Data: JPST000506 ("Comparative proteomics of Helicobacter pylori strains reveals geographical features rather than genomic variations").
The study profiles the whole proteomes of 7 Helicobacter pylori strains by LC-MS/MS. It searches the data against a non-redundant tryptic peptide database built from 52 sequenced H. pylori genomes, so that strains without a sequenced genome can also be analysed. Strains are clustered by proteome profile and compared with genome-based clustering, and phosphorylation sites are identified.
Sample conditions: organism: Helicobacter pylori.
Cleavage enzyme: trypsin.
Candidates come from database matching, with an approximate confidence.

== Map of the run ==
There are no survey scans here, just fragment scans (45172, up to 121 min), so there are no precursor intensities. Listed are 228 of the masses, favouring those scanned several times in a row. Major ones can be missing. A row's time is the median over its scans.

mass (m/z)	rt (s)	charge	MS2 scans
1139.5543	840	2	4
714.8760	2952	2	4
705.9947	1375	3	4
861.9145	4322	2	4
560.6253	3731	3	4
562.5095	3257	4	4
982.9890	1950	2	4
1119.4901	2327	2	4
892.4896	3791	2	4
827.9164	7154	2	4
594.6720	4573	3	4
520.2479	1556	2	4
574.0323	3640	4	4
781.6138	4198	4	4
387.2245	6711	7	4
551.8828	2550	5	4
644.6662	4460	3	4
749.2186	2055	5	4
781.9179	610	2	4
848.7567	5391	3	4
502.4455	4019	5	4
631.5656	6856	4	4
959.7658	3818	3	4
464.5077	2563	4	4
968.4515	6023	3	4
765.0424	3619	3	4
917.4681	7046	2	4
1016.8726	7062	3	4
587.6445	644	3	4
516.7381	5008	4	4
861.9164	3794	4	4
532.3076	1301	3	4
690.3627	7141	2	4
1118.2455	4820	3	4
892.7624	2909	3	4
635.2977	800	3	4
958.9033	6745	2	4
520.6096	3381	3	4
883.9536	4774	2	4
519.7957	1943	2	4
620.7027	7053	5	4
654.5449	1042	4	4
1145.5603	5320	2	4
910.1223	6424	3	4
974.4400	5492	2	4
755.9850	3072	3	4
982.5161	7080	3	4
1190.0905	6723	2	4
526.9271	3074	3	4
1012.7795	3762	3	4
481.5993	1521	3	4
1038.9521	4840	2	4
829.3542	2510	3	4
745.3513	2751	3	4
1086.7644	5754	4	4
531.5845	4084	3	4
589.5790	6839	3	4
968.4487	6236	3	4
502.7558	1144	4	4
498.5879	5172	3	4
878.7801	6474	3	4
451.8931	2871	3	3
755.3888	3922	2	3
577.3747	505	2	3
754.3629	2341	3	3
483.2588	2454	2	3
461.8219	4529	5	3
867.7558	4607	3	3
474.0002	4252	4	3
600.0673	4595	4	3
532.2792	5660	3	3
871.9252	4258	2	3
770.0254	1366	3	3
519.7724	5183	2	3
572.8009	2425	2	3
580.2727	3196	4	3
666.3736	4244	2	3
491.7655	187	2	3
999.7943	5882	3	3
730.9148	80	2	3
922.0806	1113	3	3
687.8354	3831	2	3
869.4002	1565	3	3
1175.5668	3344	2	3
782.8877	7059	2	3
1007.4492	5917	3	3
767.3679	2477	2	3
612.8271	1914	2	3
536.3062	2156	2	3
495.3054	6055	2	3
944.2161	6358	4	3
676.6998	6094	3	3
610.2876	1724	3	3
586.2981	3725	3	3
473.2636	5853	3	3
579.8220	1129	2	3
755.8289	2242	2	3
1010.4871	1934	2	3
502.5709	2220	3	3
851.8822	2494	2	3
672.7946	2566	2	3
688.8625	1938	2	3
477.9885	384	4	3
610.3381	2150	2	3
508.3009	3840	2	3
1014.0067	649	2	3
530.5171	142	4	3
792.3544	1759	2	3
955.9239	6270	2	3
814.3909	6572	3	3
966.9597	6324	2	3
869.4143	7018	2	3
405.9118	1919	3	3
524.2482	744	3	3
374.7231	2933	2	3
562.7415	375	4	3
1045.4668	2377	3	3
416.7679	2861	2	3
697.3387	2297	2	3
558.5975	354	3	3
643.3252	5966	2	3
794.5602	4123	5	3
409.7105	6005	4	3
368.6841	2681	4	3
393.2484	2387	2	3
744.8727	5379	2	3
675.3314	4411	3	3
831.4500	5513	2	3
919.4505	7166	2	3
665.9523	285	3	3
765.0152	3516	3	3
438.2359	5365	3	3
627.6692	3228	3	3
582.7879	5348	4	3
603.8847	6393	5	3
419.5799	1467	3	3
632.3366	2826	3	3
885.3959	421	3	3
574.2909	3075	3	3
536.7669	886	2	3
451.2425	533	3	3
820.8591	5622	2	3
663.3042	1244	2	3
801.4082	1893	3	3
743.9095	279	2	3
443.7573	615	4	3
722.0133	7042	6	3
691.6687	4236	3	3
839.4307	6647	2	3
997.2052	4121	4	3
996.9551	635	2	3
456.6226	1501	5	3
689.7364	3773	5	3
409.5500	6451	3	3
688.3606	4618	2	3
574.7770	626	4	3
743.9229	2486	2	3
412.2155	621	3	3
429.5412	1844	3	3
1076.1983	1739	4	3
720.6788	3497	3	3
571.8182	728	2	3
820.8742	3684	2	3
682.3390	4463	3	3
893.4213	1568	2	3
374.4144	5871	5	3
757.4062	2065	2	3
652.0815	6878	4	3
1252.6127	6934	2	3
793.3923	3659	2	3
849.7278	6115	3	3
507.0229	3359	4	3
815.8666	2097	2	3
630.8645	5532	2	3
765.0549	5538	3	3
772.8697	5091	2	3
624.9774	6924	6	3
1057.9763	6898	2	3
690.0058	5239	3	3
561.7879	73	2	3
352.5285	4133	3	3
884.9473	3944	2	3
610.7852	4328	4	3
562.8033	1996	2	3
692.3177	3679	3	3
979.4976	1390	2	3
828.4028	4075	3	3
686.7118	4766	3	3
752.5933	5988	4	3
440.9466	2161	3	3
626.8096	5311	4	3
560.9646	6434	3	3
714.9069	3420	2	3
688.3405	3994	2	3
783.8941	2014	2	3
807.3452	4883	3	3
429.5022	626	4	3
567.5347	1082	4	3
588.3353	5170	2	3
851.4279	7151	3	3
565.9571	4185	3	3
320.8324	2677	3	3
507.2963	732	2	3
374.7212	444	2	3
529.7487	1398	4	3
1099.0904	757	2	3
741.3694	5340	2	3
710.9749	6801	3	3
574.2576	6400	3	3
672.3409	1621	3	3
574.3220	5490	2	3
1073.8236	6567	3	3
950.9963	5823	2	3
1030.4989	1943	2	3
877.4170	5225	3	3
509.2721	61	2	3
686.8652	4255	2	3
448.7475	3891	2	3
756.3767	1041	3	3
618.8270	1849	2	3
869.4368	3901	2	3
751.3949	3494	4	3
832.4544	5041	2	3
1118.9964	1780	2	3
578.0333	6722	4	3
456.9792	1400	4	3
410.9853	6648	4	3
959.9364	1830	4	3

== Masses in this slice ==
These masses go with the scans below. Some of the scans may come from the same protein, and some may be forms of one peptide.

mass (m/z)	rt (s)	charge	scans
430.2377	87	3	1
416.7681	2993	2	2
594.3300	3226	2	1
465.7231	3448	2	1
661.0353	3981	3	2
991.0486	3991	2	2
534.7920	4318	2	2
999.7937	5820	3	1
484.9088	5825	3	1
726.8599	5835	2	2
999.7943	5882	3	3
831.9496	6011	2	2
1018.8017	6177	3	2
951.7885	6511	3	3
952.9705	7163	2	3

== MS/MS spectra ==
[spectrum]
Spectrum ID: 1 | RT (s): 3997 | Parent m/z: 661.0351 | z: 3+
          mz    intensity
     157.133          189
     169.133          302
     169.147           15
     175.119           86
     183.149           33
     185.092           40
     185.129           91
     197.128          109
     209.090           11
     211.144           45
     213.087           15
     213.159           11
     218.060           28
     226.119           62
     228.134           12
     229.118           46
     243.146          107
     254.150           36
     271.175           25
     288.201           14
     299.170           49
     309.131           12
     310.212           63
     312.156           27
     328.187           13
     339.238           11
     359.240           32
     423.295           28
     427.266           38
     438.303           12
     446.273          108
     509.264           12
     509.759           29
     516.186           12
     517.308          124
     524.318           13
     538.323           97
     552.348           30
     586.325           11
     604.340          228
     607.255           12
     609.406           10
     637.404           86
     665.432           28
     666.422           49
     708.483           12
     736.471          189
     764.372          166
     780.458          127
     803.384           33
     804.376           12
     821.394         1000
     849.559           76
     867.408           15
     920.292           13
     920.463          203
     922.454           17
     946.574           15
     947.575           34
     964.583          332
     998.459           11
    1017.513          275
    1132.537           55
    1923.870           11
ID: ALNKPIVLDPVGC[+57.0215]SASALR - 99%
Peak labels: 157.133 = a2 | 169.133 = internal PV-CO | 175.119 = y1 | 183.149 = internal PI-CO | 185.092 = internal DP-CO | 185.129 = b2 | 197.128 = internal PV | 211.144 = internal PI | 213.087 = internal DP | 213.159 = internal IV | 218.060 = internal GC[+57.0215] | 228.134 = internal LN | 229.118 = internal LD | 243.146 = internal NK | 254.150 = b5-NH3++ | 271.175 = a3 | 288.201 = y2 | 299.170 = b3 | 310.212 = internal PIV | 312.156 = internal DPV | 328.187 = internal VLD | 339.238 = internal KPI | 359.240 = y3 | 423.295 = internal PIVL | 427.266 = b4 | 446.273 = y4 | 509.264 = y10++ | 517.308 = y5 | 524.318 = b5 | 538.323 = internal PIVLD | 586.325 = y6-H2O | 604.340 = y6 | 609.406 = a6 | 637.404 = b6 | 736.471 = b7 | 764.372 = y7 | 803.384 = y8-H2O | 821.394 = y8 | 849.559 = b8 | 920.463 = y9 | 946.574 = b9-H2O | 964.583 = b9 | 1017.513 = y10 | 1132.537 = y11

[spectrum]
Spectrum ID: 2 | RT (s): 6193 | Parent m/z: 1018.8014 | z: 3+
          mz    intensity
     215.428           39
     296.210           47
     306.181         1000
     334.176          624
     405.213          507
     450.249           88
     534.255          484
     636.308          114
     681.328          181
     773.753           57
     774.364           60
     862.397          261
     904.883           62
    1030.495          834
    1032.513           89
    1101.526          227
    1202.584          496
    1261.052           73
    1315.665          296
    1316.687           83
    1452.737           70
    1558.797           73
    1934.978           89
ID: [+57.0215]-IYAEFAGYGESGDANHITAPAPEGEGAFR - 40% or another sequence or form - 60%
Peak labels: 306.181 = a2 | 334.176 = b2 | 405.213 = b3 | 450.249 = y4 | 534.255 = b4 | 636.308 = y6 | 681.328 = b5 | 862.397 = y8 | 1030.495 = y10 | 1101.526 = y11 | 1202.584 = y12 | 1261.052 = y25++ | 1315.665 = y13 | 1452.737 = y14

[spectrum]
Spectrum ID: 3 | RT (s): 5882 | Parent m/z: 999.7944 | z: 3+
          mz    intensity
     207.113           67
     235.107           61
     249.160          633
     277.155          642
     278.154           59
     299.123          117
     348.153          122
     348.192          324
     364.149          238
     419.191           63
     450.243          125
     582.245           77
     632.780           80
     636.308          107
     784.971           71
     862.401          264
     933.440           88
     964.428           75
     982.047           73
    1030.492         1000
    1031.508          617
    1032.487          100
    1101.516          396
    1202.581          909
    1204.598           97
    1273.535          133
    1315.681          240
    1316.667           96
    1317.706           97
ID: IYAEFAGYGESGDANHITAPAPEGEGAFR - 90%
Peak labels: 207.113 = internal YA-CO | 235.107 = internal YA | 249.160 = a2 | 277.155 = b2 | 348.153 = internal AEF | 348.192 = b3 | 364.149 = internal YAE | 419.191 = internal AEFA | 450.243 = y4 | 636.308 = y6 | 862.401 = y8 | 933.440 = y9 | 1030.492 = y10 | 1101.516 = y11 | 1202.581 = y12 | 1315.681 = y13

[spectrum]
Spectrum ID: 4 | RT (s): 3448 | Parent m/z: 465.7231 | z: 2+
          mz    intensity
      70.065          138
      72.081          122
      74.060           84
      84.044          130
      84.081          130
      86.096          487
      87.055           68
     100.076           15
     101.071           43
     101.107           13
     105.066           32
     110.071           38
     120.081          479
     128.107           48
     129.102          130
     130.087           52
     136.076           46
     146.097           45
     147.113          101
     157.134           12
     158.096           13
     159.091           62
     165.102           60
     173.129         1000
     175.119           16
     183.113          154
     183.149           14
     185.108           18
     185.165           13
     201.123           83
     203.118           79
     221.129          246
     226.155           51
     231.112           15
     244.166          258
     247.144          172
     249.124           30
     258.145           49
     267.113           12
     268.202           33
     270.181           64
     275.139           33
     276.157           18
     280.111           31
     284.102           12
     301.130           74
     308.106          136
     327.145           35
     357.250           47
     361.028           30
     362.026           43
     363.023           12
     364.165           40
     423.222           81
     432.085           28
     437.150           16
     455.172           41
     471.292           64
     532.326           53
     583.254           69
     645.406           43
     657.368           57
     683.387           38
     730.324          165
ID: SIFC[+57.0215]FEK - 98%
Peak labels: 84.044 = imm(E-H2O) | 84.081 = imm(K-NH3) | 86.096 = imm(L/I) | 101.107 = imm(K) | 120.081 = imm(F) | 129.102 = y1-H2O | 130.087 = y1-NH3 | 147.113 = y1 | 173.129 = a2 | 183.113 = b2-H2O | 201.123 = b2 | 258.145 = y2-H2O | 276.157 = y2 | 280.111 = internal FC[+57.0215]-CO | 308.106 = internal FC[+57.0215] | 423.222 = y3 | 437.150 = internal C[+57.0215]FE | 455.172 = internal FC[+57.0215]F | 583.254 = y4 | 730.324 = y5

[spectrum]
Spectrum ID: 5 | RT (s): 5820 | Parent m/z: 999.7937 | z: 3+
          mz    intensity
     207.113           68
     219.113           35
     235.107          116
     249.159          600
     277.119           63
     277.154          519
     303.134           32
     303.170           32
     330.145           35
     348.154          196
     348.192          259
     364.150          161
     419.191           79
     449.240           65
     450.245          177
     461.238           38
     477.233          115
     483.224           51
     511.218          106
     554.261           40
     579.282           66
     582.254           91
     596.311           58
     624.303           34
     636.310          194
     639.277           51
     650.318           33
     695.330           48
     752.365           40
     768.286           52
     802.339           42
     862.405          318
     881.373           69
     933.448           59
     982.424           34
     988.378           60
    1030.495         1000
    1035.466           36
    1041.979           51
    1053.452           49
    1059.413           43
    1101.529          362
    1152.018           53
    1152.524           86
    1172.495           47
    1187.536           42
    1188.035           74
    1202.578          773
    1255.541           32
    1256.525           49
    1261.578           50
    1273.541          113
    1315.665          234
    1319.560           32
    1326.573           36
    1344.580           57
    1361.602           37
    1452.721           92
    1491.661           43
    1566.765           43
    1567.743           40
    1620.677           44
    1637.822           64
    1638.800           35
Same precursor as scan 3. Recurring here: scan 3's y4, y6, y8, y9, y10, y11, y12 and y13.
ID: IYAEFAGYGESGDANHITAPAPEGEGAFR - 99%
Peak labels: 207.113 = internal YA-CO | 219.113 = internal FA | 235.107 = internal YA | 249.159 = a2 | 277.119 = internal EF | 277.154 = b2 | 330.145 = internal AEF-H2O | 348.154 = internal AEF | 348.192 = b3 | 364.150 = internal YAE | 419.191 = internal AEFA | 449.240 = a4 | 450.245 = y4 | 477.233 = b4 | 511.218 = internal YAEF | 579.282 = y5 | 596.311 = a5 | 624.303 = b5 | 636.310 = y6 | 752.365 = b7 | 862.405 = y8 | 933.448 = y9 | 1030.495 = y10 | 1041.979 = y21++ | 1101.529 = y11 | 1152.018 = y23++ | 1152.524 = y23++ iso1 | 1187.536 = y24++ | 1188.035 = y24++ iso1 | 1202.578 = y12 | 1315.665 = y13 | 1452.721 = y14 | 1566.765 = y15

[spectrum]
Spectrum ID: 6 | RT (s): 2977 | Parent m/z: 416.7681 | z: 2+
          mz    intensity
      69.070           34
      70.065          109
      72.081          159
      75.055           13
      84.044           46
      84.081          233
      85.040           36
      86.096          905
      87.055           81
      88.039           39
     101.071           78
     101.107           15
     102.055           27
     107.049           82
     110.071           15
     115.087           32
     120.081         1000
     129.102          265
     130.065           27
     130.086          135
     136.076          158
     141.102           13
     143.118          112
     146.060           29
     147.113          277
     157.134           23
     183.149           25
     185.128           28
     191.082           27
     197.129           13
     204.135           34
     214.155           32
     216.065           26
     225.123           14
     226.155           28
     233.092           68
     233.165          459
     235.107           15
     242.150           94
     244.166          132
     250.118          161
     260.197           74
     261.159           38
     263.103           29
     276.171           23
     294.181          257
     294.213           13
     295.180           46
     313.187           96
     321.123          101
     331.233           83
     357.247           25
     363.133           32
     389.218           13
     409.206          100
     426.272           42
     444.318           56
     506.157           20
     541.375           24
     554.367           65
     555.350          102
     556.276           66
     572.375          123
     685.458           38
ID: FIQLALK - 99%
Peak labels: 84.044 = imm(Q-NH3) | 84.081 = imm(K-NH3) | 86.096 = imm(L/I) | 101.071 = imm(Q) | 101.107 = imm(K) | 120.081 = imm(F) | 129.102 = y1-H2O | 130.086 = y1-NH3 | 147.113 = y1 | 157.134 = internal LA-CO | 185.128 = internal LA | 214.155 = internal IQ-CO | 233.165 = a2 | 242.150 = internal IQ | 260.197 = y2 | 261.159 = b2 | 313.187 = internal QLA | 331.233 = y3 | 389.218 = b3 | 426.272 = internal IQLA | 444.318 = y4 | 555.350 = y5-NH3 | 572.375 = y5 | 685.458 = y6

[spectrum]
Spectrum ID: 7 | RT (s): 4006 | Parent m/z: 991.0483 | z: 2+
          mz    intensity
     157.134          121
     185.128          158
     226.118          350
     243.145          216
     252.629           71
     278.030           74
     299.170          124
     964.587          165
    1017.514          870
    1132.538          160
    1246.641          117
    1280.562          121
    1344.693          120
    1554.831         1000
The same neutral mass as scan 1, in a different charge state and at about the same time. The peaks in common include that scan's b2, b3, b9, y10 and y11.
ID: ALNKPIVLDPVGC[+57.0215]SASALR - 90%
Peak labels: 157.134 = a2 | 185.128 = b2 | 243.145 = internal NK | 299.170 = b3 | 964.587 = b9 | 1017.514 = y10 | 1132.538 = y11 | 1344.693 = y13 | 1554.831 = y15

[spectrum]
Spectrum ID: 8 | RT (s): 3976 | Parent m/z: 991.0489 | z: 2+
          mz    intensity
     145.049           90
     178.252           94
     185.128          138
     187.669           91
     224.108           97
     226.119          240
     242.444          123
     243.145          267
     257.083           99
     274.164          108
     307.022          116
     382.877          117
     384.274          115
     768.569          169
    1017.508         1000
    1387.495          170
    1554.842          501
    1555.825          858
The same precursor as scan 7. Shared peaks include scan 7's b2, y10 and y15.
ID: ALNKPIVLDPVGC[+57.0215]SASALR - 60% or another sequence or form - 40%
Peak labels: 185.128 = b2 | 1017.508 = y10 | 1554.842 = y15

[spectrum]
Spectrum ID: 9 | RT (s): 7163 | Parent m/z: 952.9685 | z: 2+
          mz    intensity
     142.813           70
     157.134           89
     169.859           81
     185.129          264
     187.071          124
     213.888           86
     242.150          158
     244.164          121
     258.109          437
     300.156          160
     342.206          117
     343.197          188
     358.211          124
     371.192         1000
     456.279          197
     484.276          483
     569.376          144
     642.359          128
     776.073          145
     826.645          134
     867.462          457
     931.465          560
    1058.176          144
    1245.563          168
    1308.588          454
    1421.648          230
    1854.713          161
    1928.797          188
ID: IAGEITDFDPIEVM[+15.9949]NPK - 90%
Peak labels: 157.134 = a2 | 185.129 = b2 | 242.150 = b3 | 244.164 = y2 | 258.109 = internal AGE | 300.156 = internal GEI | 343.197 = a4 | 358.211 = y3 | 371.192 = b4 | 456.279 = a5 | 484.276 = b5 | 1421.648 = y12

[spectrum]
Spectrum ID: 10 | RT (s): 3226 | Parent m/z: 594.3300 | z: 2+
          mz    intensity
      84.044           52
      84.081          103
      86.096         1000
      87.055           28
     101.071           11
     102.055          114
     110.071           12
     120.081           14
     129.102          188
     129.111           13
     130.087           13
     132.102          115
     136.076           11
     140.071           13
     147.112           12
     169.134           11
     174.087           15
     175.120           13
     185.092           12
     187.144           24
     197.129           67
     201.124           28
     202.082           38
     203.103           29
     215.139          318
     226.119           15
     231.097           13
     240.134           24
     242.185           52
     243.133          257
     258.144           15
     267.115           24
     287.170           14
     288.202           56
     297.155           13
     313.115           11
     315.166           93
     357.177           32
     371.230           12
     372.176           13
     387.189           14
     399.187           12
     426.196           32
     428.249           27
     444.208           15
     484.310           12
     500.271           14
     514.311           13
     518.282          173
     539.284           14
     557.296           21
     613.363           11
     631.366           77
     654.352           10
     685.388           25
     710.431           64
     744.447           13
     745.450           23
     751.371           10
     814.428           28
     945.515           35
ID: LENSLIKEEL - 99%
Peak labels: 84.044 = imm(E-H2O) | 84.081 = imm(K-NH3) | 86.096 = imm(L/I) | 87.055 = imm(N) | 102.055 = imm(E) | 132.102 = y1 | 174.087 = internal NS-CO | 201.124 = internal SL | 202.082 = internal NS | 215.139 = a2 | 240.134 = internal KE-H2O | 242.185 = internal IK | 243.133 = b2 | 258.144 = internal KE | 297.155 = internal NSL-H2O | 315.166 = internal NSL | 357.177 = b3 | 371.230 = internal IKE | 372.176 = y3-H2O | 387.189 = internal KEE | 426.196 = b4-H2O | 428.249 = internal NSLI | 444.208 = b4 | 484.310 = internal LIKE | 500.271 = y4-H2O | 518.282 = y4 | 539.284 = b5-H2O | 557.296 = b5 | 631.366 = y5 | 744.447 = y6

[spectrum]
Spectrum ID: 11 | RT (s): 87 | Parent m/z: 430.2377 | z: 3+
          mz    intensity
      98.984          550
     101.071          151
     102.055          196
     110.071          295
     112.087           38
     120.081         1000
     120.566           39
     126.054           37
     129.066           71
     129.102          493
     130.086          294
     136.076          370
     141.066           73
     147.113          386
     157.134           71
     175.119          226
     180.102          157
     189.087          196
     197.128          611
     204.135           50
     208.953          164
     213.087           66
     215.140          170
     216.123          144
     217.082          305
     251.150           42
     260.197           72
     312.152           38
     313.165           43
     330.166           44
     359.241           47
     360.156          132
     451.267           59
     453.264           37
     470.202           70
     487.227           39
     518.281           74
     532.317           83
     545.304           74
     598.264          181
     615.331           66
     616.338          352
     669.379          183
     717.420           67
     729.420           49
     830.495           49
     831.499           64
ID: unassigned

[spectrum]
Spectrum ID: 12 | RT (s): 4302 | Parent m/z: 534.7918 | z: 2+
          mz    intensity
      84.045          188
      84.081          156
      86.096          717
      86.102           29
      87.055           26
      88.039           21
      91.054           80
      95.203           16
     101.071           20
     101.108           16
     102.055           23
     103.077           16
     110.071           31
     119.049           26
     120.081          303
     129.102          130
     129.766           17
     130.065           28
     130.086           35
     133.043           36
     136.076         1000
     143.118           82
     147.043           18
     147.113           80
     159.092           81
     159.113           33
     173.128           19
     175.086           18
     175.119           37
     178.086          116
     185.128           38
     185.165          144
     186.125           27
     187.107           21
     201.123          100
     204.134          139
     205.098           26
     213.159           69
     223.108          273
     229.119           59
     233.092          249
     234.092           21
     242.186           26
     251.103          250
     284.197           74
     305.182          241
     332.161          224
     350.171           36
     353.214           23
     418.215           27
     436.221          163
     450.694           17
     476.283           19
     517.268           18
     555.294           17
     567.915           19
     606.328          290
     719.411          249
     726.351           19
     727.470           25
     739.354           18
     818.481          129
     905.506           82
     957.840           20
ID: YSVIAVMTGK - 99%
Peak labels: 84.081 = imm(K-NH3) | 86.096 = imm(L/I) | 101.108 = imm(K) | 129.102 = y1-H2O | 130.086 = y1-NH3 | 136.076 = imm(Y) | 147.113 = y1 | 185.128 = internal IA | 185.165 = internal VI-CO | 186.125 = y2-H2O | 187.107 = y2-NH3 | 204.134 = y2 | 213.159 = internal VI | 223.108 = a2 | 233.092 = b2-H2O | 251.103 = b2 | 284.197 = internal VIA | 305.182 = y3 | 332.161 = b3-H2O | 350.171 = b3 | 418.215 = y4-H2O | 436.221 = y4 | 606.328 = y6 | 719.411 = y7 | 818.481 = y8 | 905.506 = y9

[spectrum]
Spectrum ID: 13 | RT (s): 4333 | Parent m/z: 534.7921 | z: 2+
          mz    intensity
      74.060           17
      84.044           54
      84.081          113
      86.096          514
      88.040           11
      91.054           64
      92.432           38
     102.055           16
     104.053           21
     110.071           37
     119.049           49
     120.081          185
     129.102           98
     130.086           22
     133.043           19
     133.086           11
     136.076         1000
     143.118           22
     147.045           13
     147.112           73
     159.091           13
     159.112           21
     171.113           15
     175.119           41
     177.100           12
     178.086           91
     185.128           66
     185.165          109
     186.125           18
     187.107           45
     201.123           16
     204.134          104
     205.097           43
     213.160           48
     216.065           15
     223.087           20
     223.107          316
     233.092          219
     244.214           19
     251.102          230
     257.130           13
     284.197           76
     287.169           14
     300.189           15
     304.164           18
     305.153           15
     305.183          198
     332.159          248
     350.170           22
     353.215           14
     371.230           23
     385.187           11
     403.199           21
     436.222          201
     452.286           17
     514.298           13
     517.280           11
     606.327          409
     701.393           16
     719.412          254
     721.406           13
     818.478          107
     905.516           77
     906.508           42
The same precursor as scan 12. Recurring here: that scan's y1, y2, y3, y4, y6, y7, y8 and y9.
ID: YSVIAVMTGK - 99%
Peak labels: 74.060 = imm(T) | 84.081 = imm(K-NH3) | 86.096 = imm(L/I) | 104.053 = imm(M) | 129.102 = y1-H2O | 130.086 = y1-NH3 | 136.076 = imm(Y) | 143.118 = internal AV-CO | 147.112 = y1 | 171.113 = internal AV | 185.128 = internal IA | 185.165 = internal VI-CO | 186.125 = y2-H2O | 187.107 = y2-NH3 | 204.134 = y2 | 213.160 = internal VI | 223.107 = a2 | 233.092 = b2-H2O | 251.102 = b2 | 284.197 = internal VIA | 287.169 = y3-H2O | 300.189 = internal SVI | 305.183 = y3 | 332.159 = b3-H2O | 350.170 = b3 | 371.230 = internal SVIA | 403.199 = internal AVMT | 436.222 = y4 | 517.280 = y5-H2O | 606.327 = y6 | 701.393 = y7-H2O | 719.412 = y7 | 818.478 = y8 | 905.516 = y9

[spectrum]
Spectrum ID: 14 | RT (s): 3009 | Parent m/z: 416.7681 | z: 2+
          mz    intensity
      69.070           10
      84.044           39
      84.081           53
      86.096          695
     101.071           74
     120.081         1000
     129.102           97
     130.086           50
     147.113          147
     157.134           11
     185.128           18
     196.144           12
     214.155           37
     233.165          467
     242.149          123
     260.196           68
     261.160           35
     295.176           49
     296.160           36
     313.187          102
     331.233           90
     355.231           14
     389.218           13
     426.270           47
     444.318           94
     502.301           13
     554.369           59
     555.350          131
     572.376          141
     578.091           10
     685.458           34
Same precursor as scan 6. Shared peaks include scan 6's b2, b3, y1, y2, y3, y4, y5 and y6.
ID: FIQLALK - 99%
Peak labels: 84.044 = imm(Q-NH3) | 84.081 = imm(K-NH3) | 86.096 = imm(L/I) | 101.071 = imm(Q) | 120.081 = imm(F) | 129.102 = y1-H2O | 130.086 = y1-NH3 | 147.113 = y1 | 157.134 = internal LA-CO | 185.128 = internal LA | 214.155 = internal IQ-CO | 233.165 = a2 | 242.149 = internal IQ | 260.196 = y2 | 261.160 = b2 | 313.187 = internal QLA | 331.233 = y3 | 355.231 = internal IQL | 389.218 = b3 | 426.270 = internal IQLA | 444.318 = y4 | 502.301 = b4 | 555.350 = y5-NH3 | 572.376 = y5 | 685.458 = y6

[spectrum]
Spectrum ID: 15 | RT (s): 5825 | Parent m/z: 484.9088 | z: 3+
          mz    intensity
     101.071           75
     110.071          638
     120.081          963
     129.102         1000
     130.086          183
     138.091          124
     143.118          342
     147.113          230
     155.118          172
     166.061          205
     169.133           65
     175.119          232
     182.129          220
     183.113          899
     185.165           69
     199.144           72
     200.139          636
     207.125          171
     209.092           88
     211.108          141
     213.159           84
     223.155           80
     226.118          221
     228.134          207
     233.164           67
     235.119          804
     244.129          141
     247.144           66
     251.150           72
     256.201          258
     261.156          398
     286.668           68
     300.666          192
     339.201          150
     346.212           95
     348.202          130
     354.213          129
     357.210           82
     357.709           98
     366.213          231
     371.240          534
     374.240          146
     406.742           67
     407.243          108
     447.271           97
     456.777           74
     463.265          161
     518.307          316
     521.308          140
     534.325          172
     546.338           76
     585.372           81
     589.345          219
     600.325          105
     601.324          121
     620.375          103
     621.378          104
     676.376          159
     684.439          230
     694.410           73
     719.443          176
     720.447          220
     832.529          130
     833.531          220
ID: NIESFDASAFPVR - 99%
Peak labels: 120.081 = imm(F) | 175.119 = y1 | 200.139 = a2 | 211.108 = b2-NH3 | 228.134 = b2 | 354.213 = y3-NH3 | 371.240 = y3 | 518.307 = y4 | 589.345 = y5 | 676.376 = y6
Apparently also in the isolation window: QVGVPHIVVFLNK (3+, m/z 483.96): 147.113 = y1 | 261.156 = y2 | 374.240 = y3 | 521.308 = y4 | 620.375 = y5 | 719.443 = y6 | 832.529 = y7

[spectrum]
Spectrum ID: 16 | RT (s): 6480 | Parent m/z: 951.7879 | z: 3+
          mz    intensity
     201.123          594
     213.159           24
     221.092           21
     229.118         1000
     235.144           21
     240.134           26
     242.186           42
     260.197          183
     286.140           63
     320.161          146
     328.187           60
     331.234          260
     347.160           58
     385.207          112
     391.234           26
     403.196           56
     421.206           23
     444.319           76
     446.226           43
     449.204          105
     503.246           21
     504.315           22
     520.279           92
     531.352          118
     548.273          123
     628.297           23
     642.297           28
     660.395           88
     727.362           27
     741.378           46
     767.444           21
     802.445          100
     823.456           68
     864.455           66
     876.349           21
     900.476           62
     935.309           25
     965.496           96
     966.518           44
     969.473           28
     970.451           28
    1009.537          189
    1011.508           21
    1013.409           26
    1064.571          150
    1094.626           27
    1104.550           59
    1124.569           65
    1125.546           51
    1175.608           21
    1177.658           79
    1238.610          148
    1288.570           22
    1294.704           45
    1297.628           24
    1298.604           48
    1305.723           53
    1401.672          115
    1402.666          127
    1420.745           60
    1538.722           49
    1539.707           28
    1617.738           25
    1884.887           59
ID: VEVGYVNAHGTSTHYNDWYESIALK - 99%
Peak labels: 201.123 = a2 | 221.092 = internal GY | 229.118 = b2 | 242.186 = y2-H2O | 260.197 = y2 | 286.140 = internal EVG | 320.161 = internal VGY | 328.187 = b3 | 331.234 = y3 | 385.207 = b4 | 444.319 = y4 | 449.204 = internal EVGY | 520.279 = a5 | 531.352 = y5 | 548.273 = b5 | 660.395 = y6 | 823.456 = y7 | 969.473 = b9 | 1009.537 = y8 | 1124.569 = y9 | 1238.610 = y10 | 1288.570 = b23-H2O++ | 1297.628 = b13-H2O | 1298.604 = b13-NH3 | 1401.672 = y11 | 1402.666 = y11 iso1 | 1538.722 = y12 | 1884.887 = y16

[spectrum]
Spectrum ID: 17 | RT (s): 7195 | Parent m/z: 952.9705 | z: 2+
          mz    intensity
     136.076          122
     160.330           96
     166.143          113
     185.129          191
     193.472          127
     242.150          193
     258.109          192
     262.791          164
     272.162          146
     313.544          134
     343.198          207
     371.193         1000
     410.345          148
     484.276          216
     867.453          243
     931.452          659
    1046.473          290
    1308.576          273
Same precursor as scan 9. Recurring here: that scan's b2, b3, b4 and b5.
ID: IAGEITDFDPIEVM[+15.9949]NPK - 90%
Peak labels: 185.129 = b2 | 242.150 = b3 | 258.109 = internal AGE | 343.198 = a4 | 371.193 = b4 | 484.276 = b5

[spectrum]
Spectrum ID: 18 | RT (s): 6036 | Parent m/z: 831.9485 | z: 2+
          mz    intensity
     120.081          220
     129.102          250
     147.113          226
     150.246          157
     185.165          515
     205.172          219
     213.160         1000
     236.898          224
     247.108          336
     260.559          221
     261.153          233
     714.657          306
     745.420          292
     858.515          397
ID: IVVTGM[+15.9949]GMINSLGLNK - 65% or IVVTGMGM[+15.9949]INSLGLNK - 25%
Peak labels, taking the likeliest candidate: 129.102 = y1-H2O | 147.113 = y1 | 185.165 = a2 | 213.160 = b2 | 261.153 = y2 | 745.420 = y7 | 858.515 = y8

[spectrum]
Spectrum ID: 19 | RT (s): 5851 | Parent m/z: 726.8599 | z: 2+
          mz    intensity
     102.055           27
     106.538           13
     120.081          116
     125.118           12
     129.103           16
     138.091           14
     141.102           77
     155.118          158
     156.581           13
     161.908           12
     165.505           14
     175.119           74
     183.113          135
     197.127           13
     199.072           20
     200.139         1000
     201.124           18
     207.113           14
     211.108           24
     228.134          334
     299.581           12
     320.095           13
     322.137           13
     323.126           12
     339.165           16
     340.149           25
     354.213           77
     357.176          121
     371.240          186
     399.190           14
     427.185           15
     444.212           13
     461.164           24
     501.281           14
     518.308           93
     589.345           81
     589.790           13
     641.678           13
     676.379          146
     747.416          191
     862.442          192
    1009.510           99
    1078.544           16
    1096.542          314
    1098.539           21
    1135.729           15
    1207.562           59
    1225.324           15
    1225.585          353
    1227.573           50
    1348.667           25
Same neutral mass as scan 15, at another charge and at about the same time. Shared peaks include scan 15's b2, y1, y3, y4, y5 and y6.
ID: NIESFDASAFPVR - 99%
Peak labels: 102.055 = imm(E) | 120.081 = imm(F) | 175.119 = y1 | 197.127 = internal PV | 200.139 = a2 | 211.108 = b2-NH3 | 228.134 = b2 | 339.165 = b3-H2O | 340.149 = b3-NH3 | 354.213 = y3-NH3 | 357.176 = b3 | 371.240 = y3 | 427.185 = b4-NH3 | 444.212 = b4 | 501.281 = y4-NH3 | 518.308 = y4 | 589.345 = y5 | 676.379 = y6 | 747.416 = y7 | 862.442 = y8 | 1009.510 = y9 | 1096.542 = y10 | 1225.585 = y11

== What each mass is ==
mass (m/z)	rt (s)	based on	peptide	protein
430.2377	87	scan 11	not assigned	-
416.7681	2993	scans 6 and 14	FIQLALK	3-oxoacyl-[acyl-carrier-protein] synthase 2 (A0AB37UZL3)
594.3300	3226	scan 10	LENSLIKEEL	thiM
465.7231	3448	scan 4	SIFC[+57.0215]FEK	3-oxoacyl-[acyl-carrier-protein] synthase 2 (A0AB37UZL3)
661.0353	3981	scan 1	ALNKPIVLDPVGC[+57.0215]SASALR	thiM
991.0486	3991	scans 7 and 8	ALNKPIVLDPVGC[+57.0215]SASALR	thiM
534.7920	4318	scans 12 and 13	YSVIAVMTGK	thiM
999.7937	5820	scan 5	IYAEFAGYGESGDANHITAPAPEGEGAFR	3-oxoacyl-[acyl-carrier-protein] synthase 2 (A0AB37UZL3)
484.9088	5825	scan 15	NIESFDASAFPVR	a variant or close relative of 3-oxoacyl-[acyl-carrier-protein] synthase 2 (A0AB37UZL3)
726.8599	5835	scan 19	NIESFDASAFPVR	a variant or close relative of 3-oxoacyl-[acyl-carrier-protein] synthase 2 (A0AB37UZL3)
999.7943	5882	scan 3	IYAEFAGYGESGDANHITAPAPEGEGAFR	3-oxoacyl-[acyl-carrier-protein] synthase 2 (A0AB37UZL3)
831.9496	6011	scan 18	IVVTGM[+15.9949]GMINSLGLNK (site uncertain)	3-oxoacyl-[acyl-carrier-protein] synthase 2 (A0AB37UZL3)
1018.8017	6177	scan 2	[+57.0215]-IYAEFAGYGESGDANHITAPAPEGEGAFR (only a guess)	3-oxoacyl-[acyl-carrier-protein] synthase 2 (A0AB37UZL3), if the peptide is right
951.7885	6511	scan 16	VEVGYVNAHGTSTHYNDWYESIALK	3-oxoacyl-[acyl-carrier-protein] synthase 2 (A0AB37UZL3)
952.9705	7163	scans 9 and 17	IAGEITDFDPIEVM[+15.9949]NPK	a variant or close relative of 3-oxoacyl-[acyl-carrier-protein] synthase 2 (A0AB37UZL3)

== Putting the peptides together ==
- Scans 1, 7, 10, 12 and 13: 3 peptides of Hydroxyethylthiazole kinase (thiM, Q9ZKZ9). These scans cover residues 78-96, 151-160 and 250-259 of its 259 residues. Scan 8 may belong here too.
- Scans 3, 4, 5, 6, 9, 14, 15, 16, 17, 18 and 19: 7 peptides of 3-oxoacyl-[acyl-carrier-protein] synthase 2 (EC547_02795, A0AB37UZL3) or of its close relatives. Scan 2 may belong here too.